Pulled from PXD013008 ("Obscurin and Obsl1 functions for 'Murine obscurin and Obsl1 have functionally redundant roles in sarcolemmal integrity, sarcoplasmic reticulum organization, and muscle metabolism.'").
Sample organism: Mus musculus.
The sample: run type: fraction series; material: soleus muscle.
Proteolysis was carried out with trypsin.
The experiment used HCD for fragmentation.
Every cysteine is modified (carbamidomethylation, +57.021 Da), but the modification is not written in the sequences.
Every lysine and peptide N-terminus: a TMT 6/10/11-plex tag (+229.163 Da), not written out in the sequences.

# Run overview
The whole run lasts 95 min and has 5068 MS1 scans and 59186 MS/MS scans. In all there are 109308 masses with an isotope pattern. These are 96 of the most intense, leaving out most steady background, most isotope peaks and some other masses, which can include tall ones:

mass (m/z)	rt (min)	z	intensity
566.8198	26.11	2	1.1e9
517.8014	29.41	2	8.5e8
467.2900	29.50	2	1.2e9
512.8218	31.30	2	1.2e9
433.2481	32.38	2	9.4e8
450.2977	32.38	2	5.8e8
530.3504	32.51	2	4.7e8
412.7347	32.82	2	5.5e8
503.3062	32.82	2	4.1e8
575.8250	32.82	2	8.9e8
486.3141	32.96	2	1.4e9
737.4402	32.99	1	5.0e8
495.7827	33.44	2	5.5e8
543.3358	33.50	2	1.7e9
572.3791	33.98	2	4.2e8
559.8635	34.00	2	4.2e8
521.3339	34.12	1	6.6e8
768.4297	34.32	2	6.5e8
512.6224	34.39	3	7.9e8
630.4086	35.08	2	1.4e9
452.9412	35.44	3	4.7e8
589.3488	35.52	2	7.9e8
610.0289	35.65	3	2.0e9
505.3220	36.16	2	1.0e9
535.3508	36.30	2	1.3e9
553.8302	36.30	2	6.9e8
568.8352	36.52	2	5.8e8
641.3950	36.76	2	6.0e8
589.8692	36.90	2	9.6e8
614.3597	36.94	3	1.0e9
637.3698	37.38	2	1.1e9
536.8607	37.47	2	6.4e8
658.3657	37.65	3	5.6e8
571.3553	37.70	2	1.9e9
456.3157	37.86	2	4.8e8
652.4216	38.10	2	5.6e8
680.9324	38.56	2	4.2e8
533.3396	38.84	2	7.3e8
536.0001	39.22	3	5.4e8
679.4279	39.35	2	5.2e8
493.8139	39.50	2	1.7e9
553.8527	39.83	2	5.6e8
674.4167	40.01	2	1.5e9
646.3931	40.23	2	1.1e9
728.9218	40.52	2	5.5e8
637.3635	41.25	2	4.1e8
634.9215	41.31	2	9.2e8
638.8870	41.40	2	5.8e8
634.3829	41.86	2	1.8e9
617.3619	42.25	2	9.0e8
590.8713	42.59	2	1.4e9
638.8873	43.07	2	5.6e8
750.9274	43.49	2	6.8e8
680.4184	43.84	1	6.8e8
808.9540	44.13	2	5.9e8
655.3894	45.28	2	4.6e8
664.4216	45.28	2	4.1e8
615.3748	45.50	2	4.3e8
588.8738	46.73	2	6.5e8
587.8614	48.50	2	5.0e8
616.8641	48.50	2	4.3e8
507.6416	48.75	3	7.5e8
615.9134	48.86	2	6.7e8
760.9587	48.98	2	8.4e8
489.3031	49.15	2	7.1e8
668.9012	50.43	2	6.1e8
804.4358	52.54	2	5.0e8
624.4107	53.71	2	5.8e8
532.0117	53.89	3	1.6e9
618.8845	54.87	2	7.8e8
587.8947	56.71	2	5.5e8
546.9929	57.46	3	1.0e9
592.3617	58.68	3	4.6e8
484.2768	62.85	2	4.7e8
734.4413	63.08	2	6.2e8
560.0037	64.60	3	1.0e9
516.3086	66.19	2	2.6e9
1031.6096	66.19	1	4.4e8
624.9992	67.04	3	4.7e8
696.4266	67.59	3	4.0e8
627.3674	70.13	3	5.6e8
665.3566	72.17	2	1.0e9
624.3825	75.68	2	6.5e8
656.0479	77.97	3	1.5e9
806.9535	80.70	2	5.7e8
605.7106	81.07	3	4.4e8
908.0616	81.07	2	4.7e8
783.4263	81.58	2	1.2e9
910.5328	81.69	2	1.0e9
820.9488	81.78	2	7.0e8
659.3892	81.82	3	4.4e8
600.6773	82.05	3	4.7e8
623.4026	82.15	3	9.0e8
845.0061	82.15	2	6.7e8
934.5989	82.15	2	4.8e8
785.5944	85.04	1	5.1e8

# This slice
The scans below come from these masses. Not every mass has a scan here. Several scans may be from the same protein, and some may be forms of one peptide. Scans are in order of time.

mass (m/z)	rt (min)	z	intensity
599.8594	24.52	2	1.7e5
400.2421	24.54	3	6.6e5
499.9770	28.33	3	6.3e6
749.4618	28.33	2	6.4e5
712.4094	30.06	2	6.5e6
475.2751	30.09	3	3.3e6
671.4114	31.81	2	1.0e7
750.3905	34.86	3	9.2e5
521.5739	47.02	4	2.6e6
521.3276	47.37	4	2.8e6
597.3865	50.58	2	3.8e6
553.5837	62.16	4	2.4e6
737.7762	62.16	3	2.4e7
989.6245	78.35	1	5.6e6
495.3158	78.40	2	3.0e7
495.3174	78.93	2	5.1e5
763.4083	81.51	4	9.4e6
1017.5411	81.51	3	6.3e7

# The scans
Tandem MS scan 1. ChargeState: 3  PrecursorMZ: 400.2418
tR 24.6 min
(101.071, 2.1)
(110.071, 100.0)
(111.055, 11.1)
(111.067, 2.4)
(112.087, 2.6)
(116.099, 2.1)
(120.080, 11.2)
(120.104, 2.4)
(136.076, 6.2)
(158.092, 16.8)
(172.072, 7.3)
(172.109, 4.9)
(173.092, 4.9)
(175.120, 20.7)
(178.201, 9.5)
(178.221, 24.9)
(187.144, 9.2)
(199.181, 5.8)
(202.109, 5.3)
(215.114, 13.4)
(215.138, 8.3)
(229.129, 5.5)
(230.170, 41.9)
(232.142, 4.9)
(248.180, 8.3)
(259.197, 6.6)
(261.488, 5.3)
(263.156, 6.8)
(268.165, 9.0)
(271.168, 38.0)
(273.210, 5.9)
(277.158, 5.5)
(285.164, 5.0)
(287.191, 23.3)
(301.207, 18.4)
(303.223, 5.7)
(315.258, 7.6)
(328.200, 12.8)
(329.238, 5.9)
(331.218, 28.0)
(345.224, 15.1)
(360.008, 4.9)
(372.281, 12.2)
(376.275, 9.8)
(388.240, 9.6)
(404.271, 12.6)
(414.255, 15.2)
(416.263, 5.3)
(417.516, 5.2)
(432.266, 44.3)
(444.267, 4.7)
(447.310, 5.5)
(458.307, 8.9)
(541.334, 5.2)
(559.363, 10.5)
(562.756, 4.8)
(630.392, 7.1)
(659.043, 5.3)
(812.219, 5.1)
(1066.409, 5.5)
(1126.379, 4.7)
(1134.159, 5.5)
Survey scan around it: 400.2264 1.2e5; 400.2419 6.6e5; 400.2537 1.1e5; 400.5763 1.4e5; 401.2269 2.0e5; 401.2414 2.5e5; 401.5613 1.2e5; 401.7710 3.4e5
Match: TTHATLLGR 0.99
Protein: Glycogen [starch] synthase, muscle (Gys1, Q9Z1E4) (or a close relative)
Assigned peaks: y1 175.120, y2 232.142, y3 345.224, y4 458.307, y5 559.363, y6 630.392, b1 331.218, b2 432.266, b3^2 285.164, y1-NH3 158.092, y2-NH3 215.114, y3-NH3 328.200, b2-H2O 414.255, a1 303.223, a2 404.271, a3 541.334, int AT 173.092, int TL-CO 187.144, int TL 215.138, H immonium 110.071, R-NH3 immonium 112.087, whole tag 230.170

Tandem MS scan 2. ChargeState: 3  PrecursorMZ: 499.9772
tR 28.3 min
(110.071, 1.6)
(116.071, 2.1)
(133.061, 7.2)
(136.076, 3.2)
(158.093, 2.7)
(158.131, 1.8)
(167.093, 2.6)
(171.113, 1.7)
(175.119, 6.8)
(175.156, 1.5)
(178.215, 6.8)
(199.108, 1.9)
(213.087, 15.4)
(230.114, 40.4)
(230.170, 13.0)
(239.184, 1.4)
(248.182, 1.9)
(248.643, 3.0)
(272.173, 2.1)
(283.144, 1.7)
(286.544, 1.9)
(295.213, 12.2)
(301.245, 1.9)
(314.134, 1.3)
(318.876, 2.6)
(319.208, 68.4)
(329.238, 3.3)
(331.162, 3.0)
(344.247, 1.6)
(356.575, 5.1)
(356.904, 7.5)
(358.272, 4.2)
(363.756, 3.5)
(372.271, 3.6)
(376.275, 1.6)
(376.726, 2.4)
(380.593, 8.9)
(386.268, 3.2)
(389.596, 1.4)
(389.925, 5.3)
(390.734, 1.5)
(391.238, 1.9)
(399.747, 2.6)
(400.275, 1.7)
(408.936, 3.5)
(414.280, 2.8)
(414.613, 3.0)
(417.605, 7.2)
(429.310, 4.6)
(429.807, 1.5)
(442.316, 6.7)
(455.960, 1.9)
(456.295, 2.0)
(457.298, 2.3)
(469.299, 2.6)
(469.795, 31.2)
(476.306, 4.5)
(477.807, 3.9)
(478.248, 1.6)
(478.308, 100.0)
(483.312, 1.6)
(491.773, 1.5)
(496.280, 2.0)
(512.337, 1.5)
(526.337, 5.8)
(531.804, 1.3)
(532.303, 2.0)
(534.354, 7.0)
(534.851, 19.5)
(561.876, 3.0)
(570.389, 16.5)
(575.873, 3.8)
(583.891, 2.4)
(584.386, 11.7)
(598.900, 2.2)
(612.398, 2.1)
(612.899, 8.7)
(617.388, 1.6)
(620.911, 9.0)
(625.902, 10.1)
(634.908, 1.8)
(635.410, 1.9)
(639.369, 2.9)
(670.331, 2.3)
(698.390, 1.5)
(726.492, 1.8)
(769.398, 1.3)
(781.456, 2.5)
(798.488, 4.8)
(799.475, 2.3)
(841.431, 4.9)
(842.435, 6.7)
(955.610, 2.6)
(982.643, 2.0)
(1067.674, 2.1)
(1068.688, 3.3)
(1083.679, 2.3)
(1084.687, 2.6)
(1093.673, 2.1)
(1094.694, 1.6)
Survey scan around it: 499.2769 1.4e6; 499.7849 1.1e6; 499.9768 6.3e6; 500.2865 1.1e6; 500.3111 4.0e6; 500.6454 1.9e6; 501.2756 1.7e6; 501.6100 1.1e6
Match: RKPDIVTPN 0.99
Protein: Glycogen [starch] synthase, muscle (Gys1, Q9Z1E4)
Assigned peaks: y1 133.061, y2 230.114, y3 331.162, b1 386.268, b2^2 372.271, b4 955.610, b4^2 478.308, b5 1068.688, b5^2 534.851, b6^2 584.386, b7^2 634.908, y2-NH3 213.087, y3-NH3 314.134, b2-NH3^2 363.756, b4-H2O^2 469.299, b4-NH3^2 469.795, b5-NH3^2 526.337, b6-NH3^2 575.873, b7-H2O^2 625.902, int TP-CO 171.113, int TP 199.108, whole tag 230.170, b7^2+i 635.410

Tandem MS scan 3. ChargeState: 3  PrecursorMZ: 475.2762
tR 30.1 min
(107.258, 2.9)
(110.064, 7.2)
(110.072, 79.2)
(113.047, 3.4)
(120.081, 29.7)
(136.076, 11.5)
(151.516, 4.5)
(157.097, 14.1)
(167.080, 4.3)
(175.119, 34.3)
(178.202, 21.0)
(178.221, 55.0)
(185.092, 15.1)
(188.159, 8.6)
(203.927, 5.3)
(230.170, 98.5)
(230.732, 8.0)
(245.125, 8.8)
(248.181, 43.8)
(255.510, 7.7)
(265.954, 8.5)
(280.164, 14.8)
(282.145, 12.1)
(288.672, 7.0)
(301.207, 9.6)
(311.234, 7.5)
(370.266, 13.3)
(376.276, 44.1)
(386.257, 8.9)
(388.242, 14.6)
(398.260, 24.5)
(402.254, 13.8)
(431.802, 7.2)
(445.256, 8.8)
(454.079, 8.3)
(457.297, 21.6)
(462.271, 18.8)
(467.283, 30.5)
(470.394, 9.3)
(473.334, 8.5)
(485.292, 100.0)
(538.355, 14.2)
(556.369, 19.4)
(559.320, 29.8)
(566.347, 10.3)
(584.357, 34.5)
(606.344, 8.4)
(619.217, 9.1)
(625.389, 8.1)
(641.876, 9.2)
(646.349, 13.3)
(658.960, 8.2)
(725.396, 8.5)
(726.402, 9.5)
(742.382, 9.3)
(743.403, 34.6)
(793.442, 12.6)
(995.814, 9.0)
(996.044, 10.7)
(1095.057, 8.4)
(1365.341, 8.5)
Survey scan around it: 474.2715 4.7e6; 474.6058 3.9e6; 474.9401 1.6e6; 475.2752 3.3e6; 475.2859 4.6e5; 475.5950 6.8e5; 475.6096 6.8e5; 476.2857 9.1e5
Match: PASVPPSPSLSR 0.98
Protein: Glycogen [starch] synthase, muscle (Gys1, Q9Z1E4)
Assigned peaks: y1 175.119, y4 462.271, y5 559.320, y5^2 280.164, y6 646.349, y7 743.403, b2 398.260, b3 485.292, b4 584.357, y2-NH3 245.125, y7-H2O 725.396, b3-H2O 467.283, b4-H2O 566.347, a2 370.266, a3 457.297, a4 556.369, int PPS 282.145, whole tag 230.170

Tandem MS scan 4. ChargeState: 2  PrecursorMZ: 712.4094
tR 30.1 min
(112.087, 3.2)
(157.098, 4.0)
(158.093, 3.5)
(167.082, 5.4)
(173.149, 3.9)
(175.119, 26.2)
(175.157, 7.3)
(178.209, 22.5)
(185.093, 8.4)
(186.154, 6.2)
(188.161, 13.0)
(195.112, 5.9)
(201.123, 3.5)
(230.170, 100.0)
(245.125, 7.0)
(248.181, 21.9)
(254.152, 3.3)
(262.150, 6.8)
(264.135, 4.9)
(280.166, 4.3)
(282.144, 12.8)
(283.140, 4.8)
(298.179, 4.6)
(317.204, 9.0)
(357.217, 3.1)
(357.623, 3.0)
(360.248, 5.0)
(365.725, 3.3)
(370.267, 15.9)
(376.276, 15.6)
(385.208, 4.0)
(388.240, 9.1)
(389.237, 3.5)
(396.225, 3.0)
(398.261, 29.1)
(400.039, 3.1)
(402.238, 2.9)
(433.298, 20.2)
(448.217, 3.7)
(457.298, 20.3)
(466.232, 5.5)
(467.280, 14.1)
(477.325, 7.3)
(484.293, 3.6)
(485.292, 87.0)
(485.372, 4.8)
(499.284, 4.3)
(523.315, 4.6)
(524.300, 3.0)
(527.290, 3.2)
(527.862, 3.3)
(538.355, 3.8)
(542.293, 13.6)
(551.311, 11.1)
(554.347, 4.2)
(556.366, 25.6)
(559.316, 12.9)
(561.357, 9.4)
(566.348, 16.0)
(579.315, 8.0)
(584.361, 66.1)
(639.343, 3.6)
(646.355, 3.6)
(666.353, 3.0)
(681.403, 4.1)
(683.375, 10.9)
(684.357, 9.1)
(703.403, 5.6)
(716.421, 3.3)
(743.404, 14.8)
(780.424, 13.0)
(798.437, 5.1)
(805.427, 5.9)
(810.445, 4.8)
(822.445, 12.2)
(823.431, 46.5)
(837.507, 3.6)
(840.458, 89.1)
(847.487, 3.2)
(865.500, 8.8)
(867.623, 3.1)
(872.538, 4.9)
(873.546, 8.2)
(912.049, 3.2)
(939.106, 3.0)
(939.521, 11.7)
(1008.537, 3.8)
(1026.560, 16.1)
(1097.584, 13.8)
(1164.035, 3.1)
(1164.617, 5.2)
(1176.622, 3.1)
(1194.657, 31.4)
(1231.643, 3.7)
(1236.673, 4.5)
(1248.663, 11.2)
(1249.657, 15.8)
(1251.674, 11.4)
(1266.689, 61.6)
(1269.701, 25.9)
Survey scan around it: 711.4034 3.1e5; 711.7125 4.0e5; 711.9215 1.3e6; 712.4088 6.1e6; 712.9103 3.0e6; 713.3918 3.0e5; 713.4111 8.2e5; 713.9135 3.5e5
The same neutral mass as scan 3, in a different charge state and at about the same time. Shared peaks include that scan's b2, b3, b4, y1, y5, y6 and y7.
Match: PASVPPSPSLSR 0.99
Protein: Glycogen [starch] synthase, muscle (Gys1, Q9Z1E4)
Assigned peaks: y1 175.119, y2 262.150, y5 559.316, y6 646.355, y7 743.404, y8 840.458, y9 939.521, y10 1026.560, y11 1097.584, b2 398.261, b3 485.292, b4 584.361, b7 865.500, y1-NH3 158.093, y2-NH3 245.125, y5-NH3 542.293, y8-H2O 822.445, y8-NH3 823.431, y10-H2O 1008.537, b3-H2O 467.280, b4-H2O 566.348, b7-H2O 847.487, a2 370.267, a3 457.298, a4 556.366, a7 837.507, precursor-H2O^2 703.403, int PS-CO 157.098, int PS-H2O 167.082, int PS 185.093, int PP 195.112, int SL 201.123, int PPS-H2O 264.135, int PSL-H2O 280.166, int PPS 282.144, int PSL 298.179, int SPSL 385.208, int PPSPS 466.232, int PPSPSL 579.315, R-NH3 immonium 112.087, whole tag 230.170

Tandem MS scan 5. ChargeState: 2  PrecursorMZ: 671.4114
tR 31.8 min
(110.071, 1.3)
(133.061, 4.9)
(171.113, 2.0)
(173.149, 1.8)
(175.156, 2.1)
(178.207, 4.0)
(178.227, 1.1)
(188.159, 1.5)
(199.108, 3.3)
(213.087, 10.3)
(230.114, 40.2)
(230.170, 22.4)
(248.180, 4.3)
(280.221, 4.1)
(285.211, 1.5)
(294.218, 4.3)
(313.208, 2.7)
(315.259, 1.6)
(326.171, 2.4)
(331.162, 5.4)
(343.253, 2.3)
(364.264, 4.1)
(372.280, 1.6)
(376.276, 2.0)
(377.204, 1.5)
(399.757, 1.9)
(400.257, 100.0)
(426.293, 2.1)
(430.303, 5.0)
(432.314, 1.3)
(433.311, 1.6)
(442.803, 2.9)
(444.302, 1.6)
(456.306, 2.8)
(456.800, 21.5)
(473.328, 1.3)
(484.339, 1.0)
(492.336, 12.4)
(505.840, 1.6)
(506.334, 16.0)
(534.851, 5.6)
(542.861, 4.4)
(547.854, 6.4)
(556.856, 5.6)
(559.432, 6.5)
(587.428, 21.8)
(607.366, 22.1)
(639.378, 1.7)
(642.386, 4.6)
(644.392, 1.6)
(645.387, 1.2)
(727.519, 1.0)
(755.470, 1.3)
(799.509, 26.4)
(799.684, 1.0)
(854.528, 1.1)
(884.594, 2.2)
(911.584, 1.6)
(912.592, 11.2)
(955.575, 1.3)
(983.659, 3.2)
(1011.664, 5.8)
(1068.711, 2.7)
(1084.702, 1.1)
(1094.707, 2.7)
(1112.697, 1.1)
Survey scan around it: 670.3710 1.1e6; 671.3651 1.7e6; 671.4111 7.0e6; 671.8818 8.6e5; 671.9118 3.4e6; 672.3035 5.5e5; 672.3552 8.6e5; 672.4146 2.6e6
Compared with scan 2, the neutral mass is about 156.10 Da lighter. Recurring here: that scan's y1, y2 and y3. Moved by the same mass, divided by the ion's charge: that scan's b4 to 799.509 (b3 here), b5 to 912.592 (b4 here), b5^2 to 456.800 (b4^2 here), b6^2 to 506.334 (b5^2 here), b7^2 to 556.856 (b6^2 here).
Match: KPDIVTPN 0.99
Protein: Glycogen [starch] synthase, muscle (Gys1, Q9Z1E4)
Assigned peaks: y1 133.061, y2 230.114, y3 331.162, b1 587.428, b3 799.509, b4 912.592, b4^2 456.800, b5 1011.664, b5^2 506.334, b6^2 556.856, y2-NH3 213.087, b6-H2O 1094.707, b6-H2O^2 547.854, a1 559.432, a4 884.594, a5 983.659, int TP-CO 171.113, int TP 199.108, int PDI 326.171, whole tag 230.170

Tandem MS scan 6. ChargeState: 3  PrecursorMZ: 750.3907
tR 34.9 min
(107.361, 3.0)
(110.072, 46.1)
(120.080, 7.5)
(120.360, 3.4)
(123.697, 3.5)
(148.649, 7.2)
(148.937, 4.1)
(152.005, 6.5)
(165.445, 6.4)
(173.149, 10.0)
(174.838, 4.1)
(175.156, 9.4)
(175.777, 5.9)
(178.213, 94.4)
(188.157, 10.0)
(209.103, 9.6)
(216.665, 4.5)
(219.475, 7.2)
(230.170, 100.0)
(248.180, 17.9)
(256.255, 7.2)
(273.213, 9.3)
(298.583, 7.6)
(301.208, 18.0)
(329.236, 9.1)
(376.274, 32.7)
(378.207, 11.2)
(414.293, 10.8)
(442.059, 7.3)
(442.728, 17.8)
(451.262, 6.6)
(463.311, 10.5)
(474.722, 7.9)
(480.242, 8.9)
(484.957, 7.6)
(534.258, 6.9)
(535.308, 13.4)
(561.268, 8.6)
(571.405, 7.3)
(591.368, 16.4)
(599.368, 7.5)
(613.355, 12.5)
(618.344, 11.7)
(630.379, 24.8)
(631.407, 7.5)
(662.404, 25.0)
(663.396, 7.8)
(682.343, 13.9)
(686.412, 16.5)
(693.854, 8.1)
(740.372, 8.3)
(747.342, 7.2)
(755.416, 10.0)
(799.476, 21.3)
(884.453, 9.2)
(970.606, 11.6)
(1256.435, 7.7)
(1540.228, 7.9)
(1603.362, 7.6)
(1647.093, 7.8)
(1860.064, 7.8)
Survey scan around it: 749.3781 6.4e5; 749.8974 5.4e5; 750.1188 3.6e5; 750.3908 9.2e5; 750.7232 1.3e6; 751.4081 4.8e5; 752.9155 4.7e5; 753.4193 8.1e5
Match: FSAM(ox)HEFQNLHAQSK 0.99
Protein: Glycogen [starch] synthase, muscle (Gys1, Q9Z1E4)
Assigned peaks: y1 376.274, y2 463.311, y3 591.368, y4 662.404, y5 799.476, b3 535.308, b4 682.343, b6^2 474.722, y13-H2O^2 884.453, b4-CH4SO 618.344, H immonium 110.072, F immonium 120.080, whole tag 230.170

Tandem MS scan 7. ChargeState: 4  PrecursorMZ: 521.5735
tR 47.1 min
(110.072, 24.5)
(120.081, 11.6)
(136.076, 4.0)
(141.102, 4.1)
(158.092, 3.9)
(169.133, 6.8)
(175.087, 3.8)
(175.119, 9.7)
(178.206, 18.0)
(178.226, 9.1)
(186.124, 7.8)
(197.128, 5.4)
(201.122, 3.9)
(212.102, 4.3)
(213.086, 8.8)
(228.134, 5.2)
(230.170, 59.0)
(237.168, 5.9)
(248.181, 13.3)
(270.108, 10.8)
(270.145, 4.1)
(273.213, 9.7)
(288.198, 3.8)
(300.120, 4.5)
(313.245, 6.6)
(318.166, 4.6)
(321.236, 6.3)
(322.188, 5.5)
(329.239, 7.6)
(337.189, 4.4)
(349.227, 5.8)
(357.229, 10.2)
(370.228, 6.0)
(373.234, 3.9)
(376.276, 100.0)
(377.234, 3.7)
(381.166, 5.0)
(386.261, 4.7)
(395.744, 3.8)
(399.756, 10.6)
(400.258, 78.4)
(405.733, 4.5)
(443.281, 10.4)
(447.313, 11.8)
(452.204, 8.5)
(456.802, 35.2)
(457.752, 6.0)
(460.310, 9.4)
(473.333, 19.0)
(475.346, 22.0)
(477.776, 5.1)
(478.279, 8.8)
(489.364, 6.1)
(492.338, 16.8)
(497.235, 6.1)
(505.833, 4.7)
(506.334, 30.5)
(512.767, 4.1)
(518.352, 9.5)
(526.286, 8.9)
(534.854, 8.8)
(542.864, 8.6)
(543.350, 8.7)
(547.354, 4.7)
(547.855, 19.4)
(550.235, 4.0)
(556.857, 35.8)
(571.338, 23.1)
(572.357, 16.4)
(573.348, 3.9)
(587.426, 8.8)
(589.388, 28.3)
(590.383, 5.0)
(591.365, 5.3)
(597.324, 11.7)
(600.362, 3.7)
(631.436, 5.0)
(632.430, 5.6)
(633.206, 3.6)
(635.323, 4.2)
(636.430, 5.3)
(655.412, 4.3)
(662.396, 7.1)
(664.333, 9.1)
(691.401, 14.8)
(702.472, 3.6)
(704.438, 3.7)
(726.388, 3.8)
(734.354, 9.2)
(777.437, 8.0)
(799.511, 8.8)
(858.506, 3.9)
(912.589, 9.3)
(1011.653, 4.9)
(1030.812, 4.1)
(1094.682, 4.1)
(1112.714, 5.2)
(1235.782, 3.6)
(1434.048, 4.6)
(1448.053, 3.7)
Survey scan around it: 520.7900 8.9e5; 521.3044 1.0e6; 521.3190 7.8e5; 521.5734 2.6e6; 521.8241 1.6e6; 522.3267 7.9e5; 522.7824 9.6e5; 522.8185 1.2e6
Relative to scan 5, this peptide measures about 741.46 Da heavier. Recurring here: scan 5's b1, b3, b4, b4^2, b5, b5^2 and b6^2.
Match: KPDIVTPN(deam)GLNVK 0.90
Protein: Glycogen [starch] synthase, muscle (Gys1, Q9Z1E4)
Assigned peaks: y1 376.276, y2 475.346, y3 589.388, y4 702.472, b1 587.426, b3 799.511, b3^2 400.258, b4 912.589, b4^2 456.802, b5 1011.653, b5^2 506.334, b6 1112.714, b6^2 556.857, b9^2 691.401, y3-NH3 572.357, y7-NH3^2 477.776, b6-H2O 1094.682, b6-H2O^2 547.855, int VT 201.122, int PD 213.086, int LN 228.134, int PN(deam)G 270.108, int PN(deam)GLN 497.235, int PDIVT 526.286, whole tag 230.170

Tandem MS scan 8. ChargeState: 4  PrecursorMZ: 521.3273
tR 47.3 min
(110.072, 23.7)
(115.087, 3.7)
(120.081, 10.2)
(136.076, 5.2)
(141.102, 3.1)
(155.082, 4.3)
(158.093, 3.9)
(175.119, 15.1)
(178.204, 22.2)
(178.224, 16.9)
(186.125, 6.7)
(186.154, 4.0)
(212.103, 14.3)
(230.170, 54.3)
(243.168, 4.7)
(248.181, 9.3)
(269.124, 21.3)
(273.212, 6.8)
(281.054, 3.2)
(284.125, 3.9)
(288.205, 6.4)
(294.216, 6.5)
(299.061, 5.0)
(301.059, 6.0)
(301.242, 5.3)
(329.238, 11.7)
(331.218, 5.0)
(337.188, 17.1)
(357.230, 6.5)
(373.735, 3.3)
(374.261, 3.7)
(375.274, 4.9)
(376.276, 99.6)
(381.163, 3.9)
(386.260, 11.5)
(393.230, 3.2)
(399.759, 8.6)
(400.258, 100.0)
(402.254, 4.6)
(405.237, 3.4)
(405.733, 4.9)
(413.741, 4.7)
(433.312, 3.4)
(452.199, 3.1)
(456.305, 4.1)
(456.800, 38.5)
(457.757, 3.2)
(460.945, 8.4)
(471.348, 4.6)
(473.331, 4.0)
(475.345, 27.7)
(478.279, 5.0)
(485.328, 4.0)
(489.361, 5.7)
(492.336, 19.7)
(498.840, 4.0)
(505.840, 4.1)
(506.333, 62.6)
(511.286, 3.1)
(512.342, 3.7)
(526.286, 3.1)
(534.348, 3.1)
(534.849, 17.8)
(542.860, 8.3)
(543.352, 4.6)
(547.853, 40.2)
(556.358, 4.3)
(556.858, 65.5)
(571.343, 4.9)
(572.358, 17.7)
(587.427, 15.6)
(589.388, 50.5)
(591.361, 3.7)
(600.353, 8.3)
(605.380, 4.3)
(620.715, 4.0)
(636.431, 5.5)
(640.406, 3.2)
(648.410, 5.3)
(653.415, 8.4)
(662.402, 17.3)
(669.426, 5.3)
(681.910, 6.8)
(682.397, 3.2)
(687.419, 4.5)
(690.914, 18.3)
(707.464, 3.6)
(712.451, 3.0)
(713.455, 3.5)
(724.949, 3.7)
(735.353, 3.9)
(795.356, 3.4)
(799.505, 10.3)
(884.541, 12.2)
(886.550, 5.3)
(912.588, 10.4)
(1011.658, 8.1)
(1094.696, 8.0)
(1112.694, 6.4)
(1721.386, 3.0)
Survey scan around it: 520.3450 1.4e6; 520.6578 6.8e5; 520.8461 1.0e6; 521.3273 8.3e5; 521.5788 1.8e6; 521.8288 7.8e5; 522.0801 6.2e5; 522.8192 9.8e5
Relative to scan 7, the neutral mass is about 0.98 Da lighter. Shared peaks include scan 7's b4^2, b5, b5^2, b6, b6^2, y1, y2 and y3. Shifted by that mass, divided by the ion's charge: that scan's b9^2 to 690.914.
Match: KPDIVTPNGLNVK 0.99
Protein: Glycogen [starch] synthase, muscle (Gys1, Q9Z1E4)
Assigned peaks: y1 376.276, y2 475.345, y3 589.388, b1 587.427, b1^2 294.216, b3 799.505, b3^2 400.258, b4 912.588, b4^2 456.800, b5 1011.658, b5^2 506.333, b6 1112.694, b6^2 556.858, b7^2 605.380, b8^2 662.402, b9^2 690.914, y3-NH3 572.358, b6-H2O 1094.696, b6-H2O^2 547.853, b9-H2O^2 681.910, b9-NH3^2 682.397, int PN 212.103, int PNG 269.124, int PDIVT 526.286, whole tag 230.170

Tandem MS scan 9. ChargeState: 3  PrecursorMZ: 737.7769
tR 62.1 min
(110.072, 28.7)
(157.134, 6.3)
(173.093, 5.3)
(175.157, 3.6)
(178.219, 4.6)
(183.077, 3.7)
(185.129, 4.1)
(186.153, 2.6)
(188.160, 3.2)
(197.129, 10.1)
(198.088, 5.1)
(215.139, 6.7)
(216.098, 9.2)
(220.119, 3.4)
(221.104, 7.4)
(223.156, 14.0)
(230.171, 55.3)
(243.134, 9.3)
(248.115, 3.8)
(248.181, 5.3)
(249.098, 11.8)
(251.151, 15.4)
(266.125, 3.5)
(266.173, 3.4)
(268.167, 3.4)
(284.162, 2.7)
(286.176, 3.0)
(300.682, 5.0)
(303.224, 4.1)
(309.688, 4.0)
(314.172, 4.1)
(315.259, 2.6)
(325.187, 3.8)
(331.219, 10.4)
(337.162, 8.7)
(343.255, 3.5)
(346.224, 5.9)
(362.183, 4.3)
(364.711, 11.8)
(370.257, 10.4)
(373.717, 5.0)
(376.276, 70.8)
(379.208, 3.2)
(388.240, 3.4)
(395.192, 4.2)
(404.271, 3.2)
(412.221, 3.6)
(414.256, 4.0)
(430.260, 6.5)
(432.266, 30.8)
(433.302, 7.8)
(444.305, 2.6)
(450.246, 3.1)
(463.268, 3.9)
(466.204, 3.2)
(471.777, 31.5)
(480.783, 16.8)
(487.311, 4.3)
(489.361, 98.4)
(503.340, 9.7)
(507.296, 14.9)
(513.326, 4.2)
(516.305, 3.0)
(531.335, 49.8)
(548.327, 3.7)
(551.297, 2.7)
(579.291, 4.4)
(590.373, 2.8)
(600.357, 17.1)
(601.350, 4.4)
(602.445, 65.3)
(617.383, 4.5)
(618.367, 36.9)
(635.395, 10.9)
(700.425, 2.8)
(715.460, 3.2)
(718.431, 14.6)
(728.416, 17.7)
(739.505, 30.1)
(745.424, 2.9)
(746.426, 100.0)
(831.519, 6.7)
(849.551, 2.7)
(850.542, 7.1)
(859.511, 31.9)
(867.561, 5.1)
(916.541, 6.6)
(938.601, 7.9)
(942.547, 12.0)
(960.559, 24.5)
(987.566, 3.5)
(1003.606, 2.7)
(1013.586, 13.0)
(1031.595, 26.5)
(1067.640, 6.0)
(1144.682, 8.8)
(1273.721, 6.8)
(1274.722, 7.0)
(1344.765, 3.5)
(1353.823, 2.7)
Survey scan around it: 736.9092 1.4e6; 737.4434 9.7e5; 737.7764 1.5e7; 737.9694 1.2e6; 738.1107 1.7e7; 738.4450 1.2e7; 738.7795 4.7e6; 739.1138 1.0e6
Match: TTVSQITAIEAQHLLK 0.99
Protein: Glycogen [starch] synthase, muscle (Gys1, Q9Z1E4)
Assigned peaks: y1 376.276, y2 489.361, y3 602.445, y4 739.505, y4^2 370.257, y5 867.561, y6 938.601, y7 1067.640, b1 331.219, b2 432.266, b3 531.335, b4 618.367, b5 746.426, b6 859.511, b7 960.559, b8 1031.595, b9 1144.682, b10 1273.721, b11 1344.765, y5-NH3 850.542, y9-H2O^2 617.383, b2-H2O 414.256, b3-H2O 513.326, b4-H2O 600.357, b5-H2O 728.416, b7-H2O 942.547, b8-H2O 1013.586, a1 303.224, a2 404.271, a3 503.340, a4 590.373, a5 718.431, a6 831.519, a8 1003.606, int AI-CO 157.134, int TA 173.093, int AI 185.129, int IT-H2O 197.129, int SQ-H2O 198.088, int IT 215.139, int SQ 216.098, int HL-CO 223.156, int IE 243.134, int HL 251.151, int QH 266.125, int ITA-H2O 268.167, int ITA 286.176, int AIE 314.172, int AQH 337.162, int QHL 379.208, int AQHL 450.246, int EAQH 466.204, H immonium 110.072, whole tag 230.171, b10+i 1274.722

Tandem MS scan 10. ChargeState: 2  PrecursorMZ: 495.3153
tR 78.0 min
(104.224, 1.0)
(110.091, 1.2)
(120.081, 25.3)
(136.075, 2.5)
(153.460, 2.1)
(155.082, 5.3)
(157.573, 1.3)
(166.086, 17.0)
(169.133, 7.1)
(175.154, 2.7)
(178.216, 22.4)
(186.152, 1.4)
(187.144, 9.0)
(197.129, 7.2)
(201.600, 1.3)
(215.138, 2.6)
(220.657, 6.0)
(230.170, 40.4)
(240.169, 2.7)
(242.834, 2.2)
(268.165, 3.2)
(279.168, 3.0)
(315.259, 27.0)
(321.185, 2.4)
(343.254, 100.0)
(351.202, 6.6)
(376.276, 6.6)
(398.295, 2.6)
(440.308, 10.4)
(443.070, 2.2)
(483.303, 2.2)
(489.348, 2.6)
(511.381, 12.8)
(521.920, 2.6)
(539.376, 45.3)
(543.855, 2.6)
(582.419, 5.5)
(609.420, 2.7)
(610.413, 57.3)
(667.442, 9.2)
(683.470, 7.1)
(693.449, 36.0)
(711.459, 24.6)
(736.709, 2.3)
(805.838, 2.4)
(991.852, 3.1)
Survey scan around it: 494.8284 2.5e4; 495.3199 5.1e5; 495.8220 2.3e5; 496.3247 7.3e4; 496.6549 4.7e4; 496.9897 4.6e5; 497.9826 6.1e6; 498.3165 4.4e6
Match: LPVATIF 0.99
Protein: Glycogen [starch] synthase, muscle (Gys1, Q9Z1E4)
Assigned peaks: y1 166.086, y2 279.168, b1 343.254, b2 440.308, b3 539.376, b4 610.413, b5 711.459, b5-H2O 693.449, a1 315.259, a3 511.381, a4 582.419, a5 683.470, int PV-CO 169.133, int TI-CO 187.144, int PV 197.129, int TI 215.138, int PVA 268.165, F immonium 120.081, whole tag 230.170

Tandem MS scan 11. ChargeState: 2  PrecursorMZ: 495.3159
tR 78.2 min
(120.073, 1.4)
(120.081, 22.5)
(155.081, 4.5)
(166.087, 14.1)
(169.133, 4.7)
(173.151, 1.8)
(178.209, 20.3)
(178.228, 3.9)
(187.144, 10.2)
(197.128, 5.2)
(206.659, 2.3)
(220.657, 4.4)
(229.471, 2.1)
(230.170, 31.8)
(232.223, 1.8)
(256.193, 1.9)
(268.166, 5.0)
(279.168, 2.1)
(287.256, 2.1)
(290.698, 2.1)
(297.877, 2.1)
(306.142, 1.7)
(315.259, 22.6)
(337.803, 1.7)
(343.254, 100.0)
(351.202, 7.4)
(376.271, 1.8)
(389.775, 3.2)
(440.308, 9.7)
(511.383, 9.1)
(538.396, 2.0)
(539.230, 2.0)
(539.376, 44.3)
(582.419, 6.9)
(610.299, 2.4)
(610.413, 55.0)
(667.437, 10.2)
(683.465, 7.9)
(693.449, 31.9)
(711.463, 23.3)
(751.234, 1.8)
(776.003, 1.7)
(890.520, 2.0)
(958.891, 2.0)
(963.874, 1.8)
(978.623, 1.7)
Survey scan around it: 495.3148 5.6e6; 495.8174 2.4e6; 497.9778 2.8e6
Same precursor as scan 10 and at about the same time. The peaks in common include that scan's b1, b2, b3, b4, b5, y1 and y2.
Match: LPVATIF 0.98
Protein: Glycogen [starch] synthase, muscle (Gys1, Q9Z1E4)
Assigned peaks: y1 166.087, y2 279.168, b1 343.254, b2 440.308, b3 539.376, b4 610.413, b5 711.463, b5-H2O 693.449, a1 315.259, a3 511.383, a4 582.419, a5 683.465, int PV-CO 169.133, int PV 197.128, int PVA 268.166, F immonium 120.081, whole tag 230.170

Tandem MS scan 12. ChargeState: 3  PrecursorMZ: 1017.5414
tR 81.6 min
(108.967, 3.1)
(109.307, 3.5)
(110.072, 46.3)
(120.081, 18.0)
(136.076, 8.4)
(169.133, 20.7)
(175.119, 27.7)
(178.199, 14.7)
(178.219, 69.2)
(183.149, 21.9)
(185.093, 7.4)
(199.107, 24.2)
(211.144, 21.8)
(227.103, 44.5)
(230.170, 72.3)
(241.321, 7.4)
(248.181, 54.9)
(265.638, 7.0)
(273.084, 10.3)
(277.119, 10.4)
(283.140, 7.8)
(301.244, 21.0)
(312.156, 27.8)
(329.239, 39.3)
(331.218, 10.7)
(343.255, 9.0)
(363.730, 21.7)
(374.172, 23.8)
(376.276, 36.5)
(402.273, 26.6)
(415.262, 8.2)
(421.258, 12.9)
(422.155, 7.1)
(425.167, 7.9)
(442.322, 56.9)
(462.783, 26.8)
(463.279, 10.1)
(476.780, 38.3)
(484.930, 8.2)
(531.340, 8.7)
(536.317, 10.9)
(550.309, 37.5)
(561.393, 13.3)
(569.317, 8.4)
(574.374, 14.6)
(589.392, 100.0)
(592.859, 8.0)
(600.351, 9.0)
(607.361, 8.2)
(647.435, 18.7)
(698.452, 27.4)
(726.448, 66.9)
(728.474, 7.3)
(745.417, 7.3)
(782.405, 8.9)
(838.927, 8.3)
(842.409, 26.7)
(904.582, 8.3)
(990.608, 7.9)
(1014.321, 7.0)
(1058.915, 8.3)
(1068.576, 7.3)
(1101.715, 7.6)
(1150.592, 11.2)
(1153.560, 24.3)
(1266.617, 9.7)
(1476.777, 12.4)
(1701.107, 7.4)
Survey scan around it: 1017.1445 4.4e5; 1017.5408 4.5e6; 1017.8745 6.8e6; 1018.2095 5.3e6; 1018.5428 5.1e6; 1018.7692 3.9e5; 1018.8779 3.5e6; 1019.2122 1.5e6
Match: VIFHPEFLSSTSPLLPVDYEEFVR 0.99
Protein: Glycogen [starch] synthase, muscle (Gys1, Q9Z1E4)
Assigned peaks: y1 175.119, y3 421.258, y4 550.309, y6 842.409, y9 1153.560, y10 1266.617, y12 1476.777, y13^2 782.405, b1 329.239, b2 442.322, b3 589.392, b4 726.448, b4^2 363.730, b6^2 476.780, a1 301.244, a3 561.393, a4 698.452, int PL-CO 183.149, int SP 185.093, int PE-CO 199.107, int PL 211.144, int PE 227.103, int EF 277.119, int PVD 312.156, int PEF 374.172, int YEE 422.155, H immonium 110.072, F immonium 120.081, Y immonium 136.076, whole tag 230.170

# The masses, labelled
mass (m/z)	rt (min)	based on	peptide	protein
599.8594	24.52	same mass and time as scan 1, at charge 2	TTHATLLGR	Gys1 (or a close relative)
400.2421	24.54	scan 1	TTHATLLGR	Gys1 (or a close relative)
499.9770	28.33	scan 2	RKPDIVTPN	Gys1
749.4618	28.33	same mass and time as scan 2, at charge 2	RKPDIVTPN	Gys1
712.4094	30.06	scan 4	PASVPPSPSLSR	Gys1
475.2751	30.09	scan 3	PASVPPSPSLSR	Gys1
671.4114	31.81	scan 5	KPDIVTPN	Gys1
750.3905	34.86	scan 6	FSAM(ox)HEFQNLHAQSK	Gys1
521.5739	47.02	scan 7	KPDIVTPN(deam)GLNVK	Gys1
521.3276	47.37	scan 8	KPDIVTPNGLNVK	Gys1
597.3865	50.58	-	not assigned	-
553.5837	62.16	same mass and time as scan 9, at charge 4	TTVSQITAIEAQHLLK	Gys1
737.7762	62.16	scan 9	TTVSQITAIEAQHLLK	Gys1
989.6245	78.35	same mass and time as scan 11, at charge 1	LPVATIF	Gys1
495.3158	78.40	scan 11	LPVATIF	Gys1
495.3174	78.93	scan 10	LPVATIF	Gys1
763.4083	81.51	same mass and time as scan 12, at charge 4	VIFHPEFLSSTSPLLPVDYEEFVR	Gys1
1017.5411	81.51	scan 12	VIFHPEFLSSTSPLLPVDYEEFVR	Gys1

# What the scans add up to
- Scans 1, 2, 3, 4, 5, 6, 7, 8, 9, 10, 11 and 12: 9 peptides of Glycogen [starch] synthase, muscle (Gys1, Q9Z1E4). These scans cover residues 196-211, 256-285, 287-301, 475-498 and 639-650 of its 738 residues. 1 of the peptides could also come from a close relative.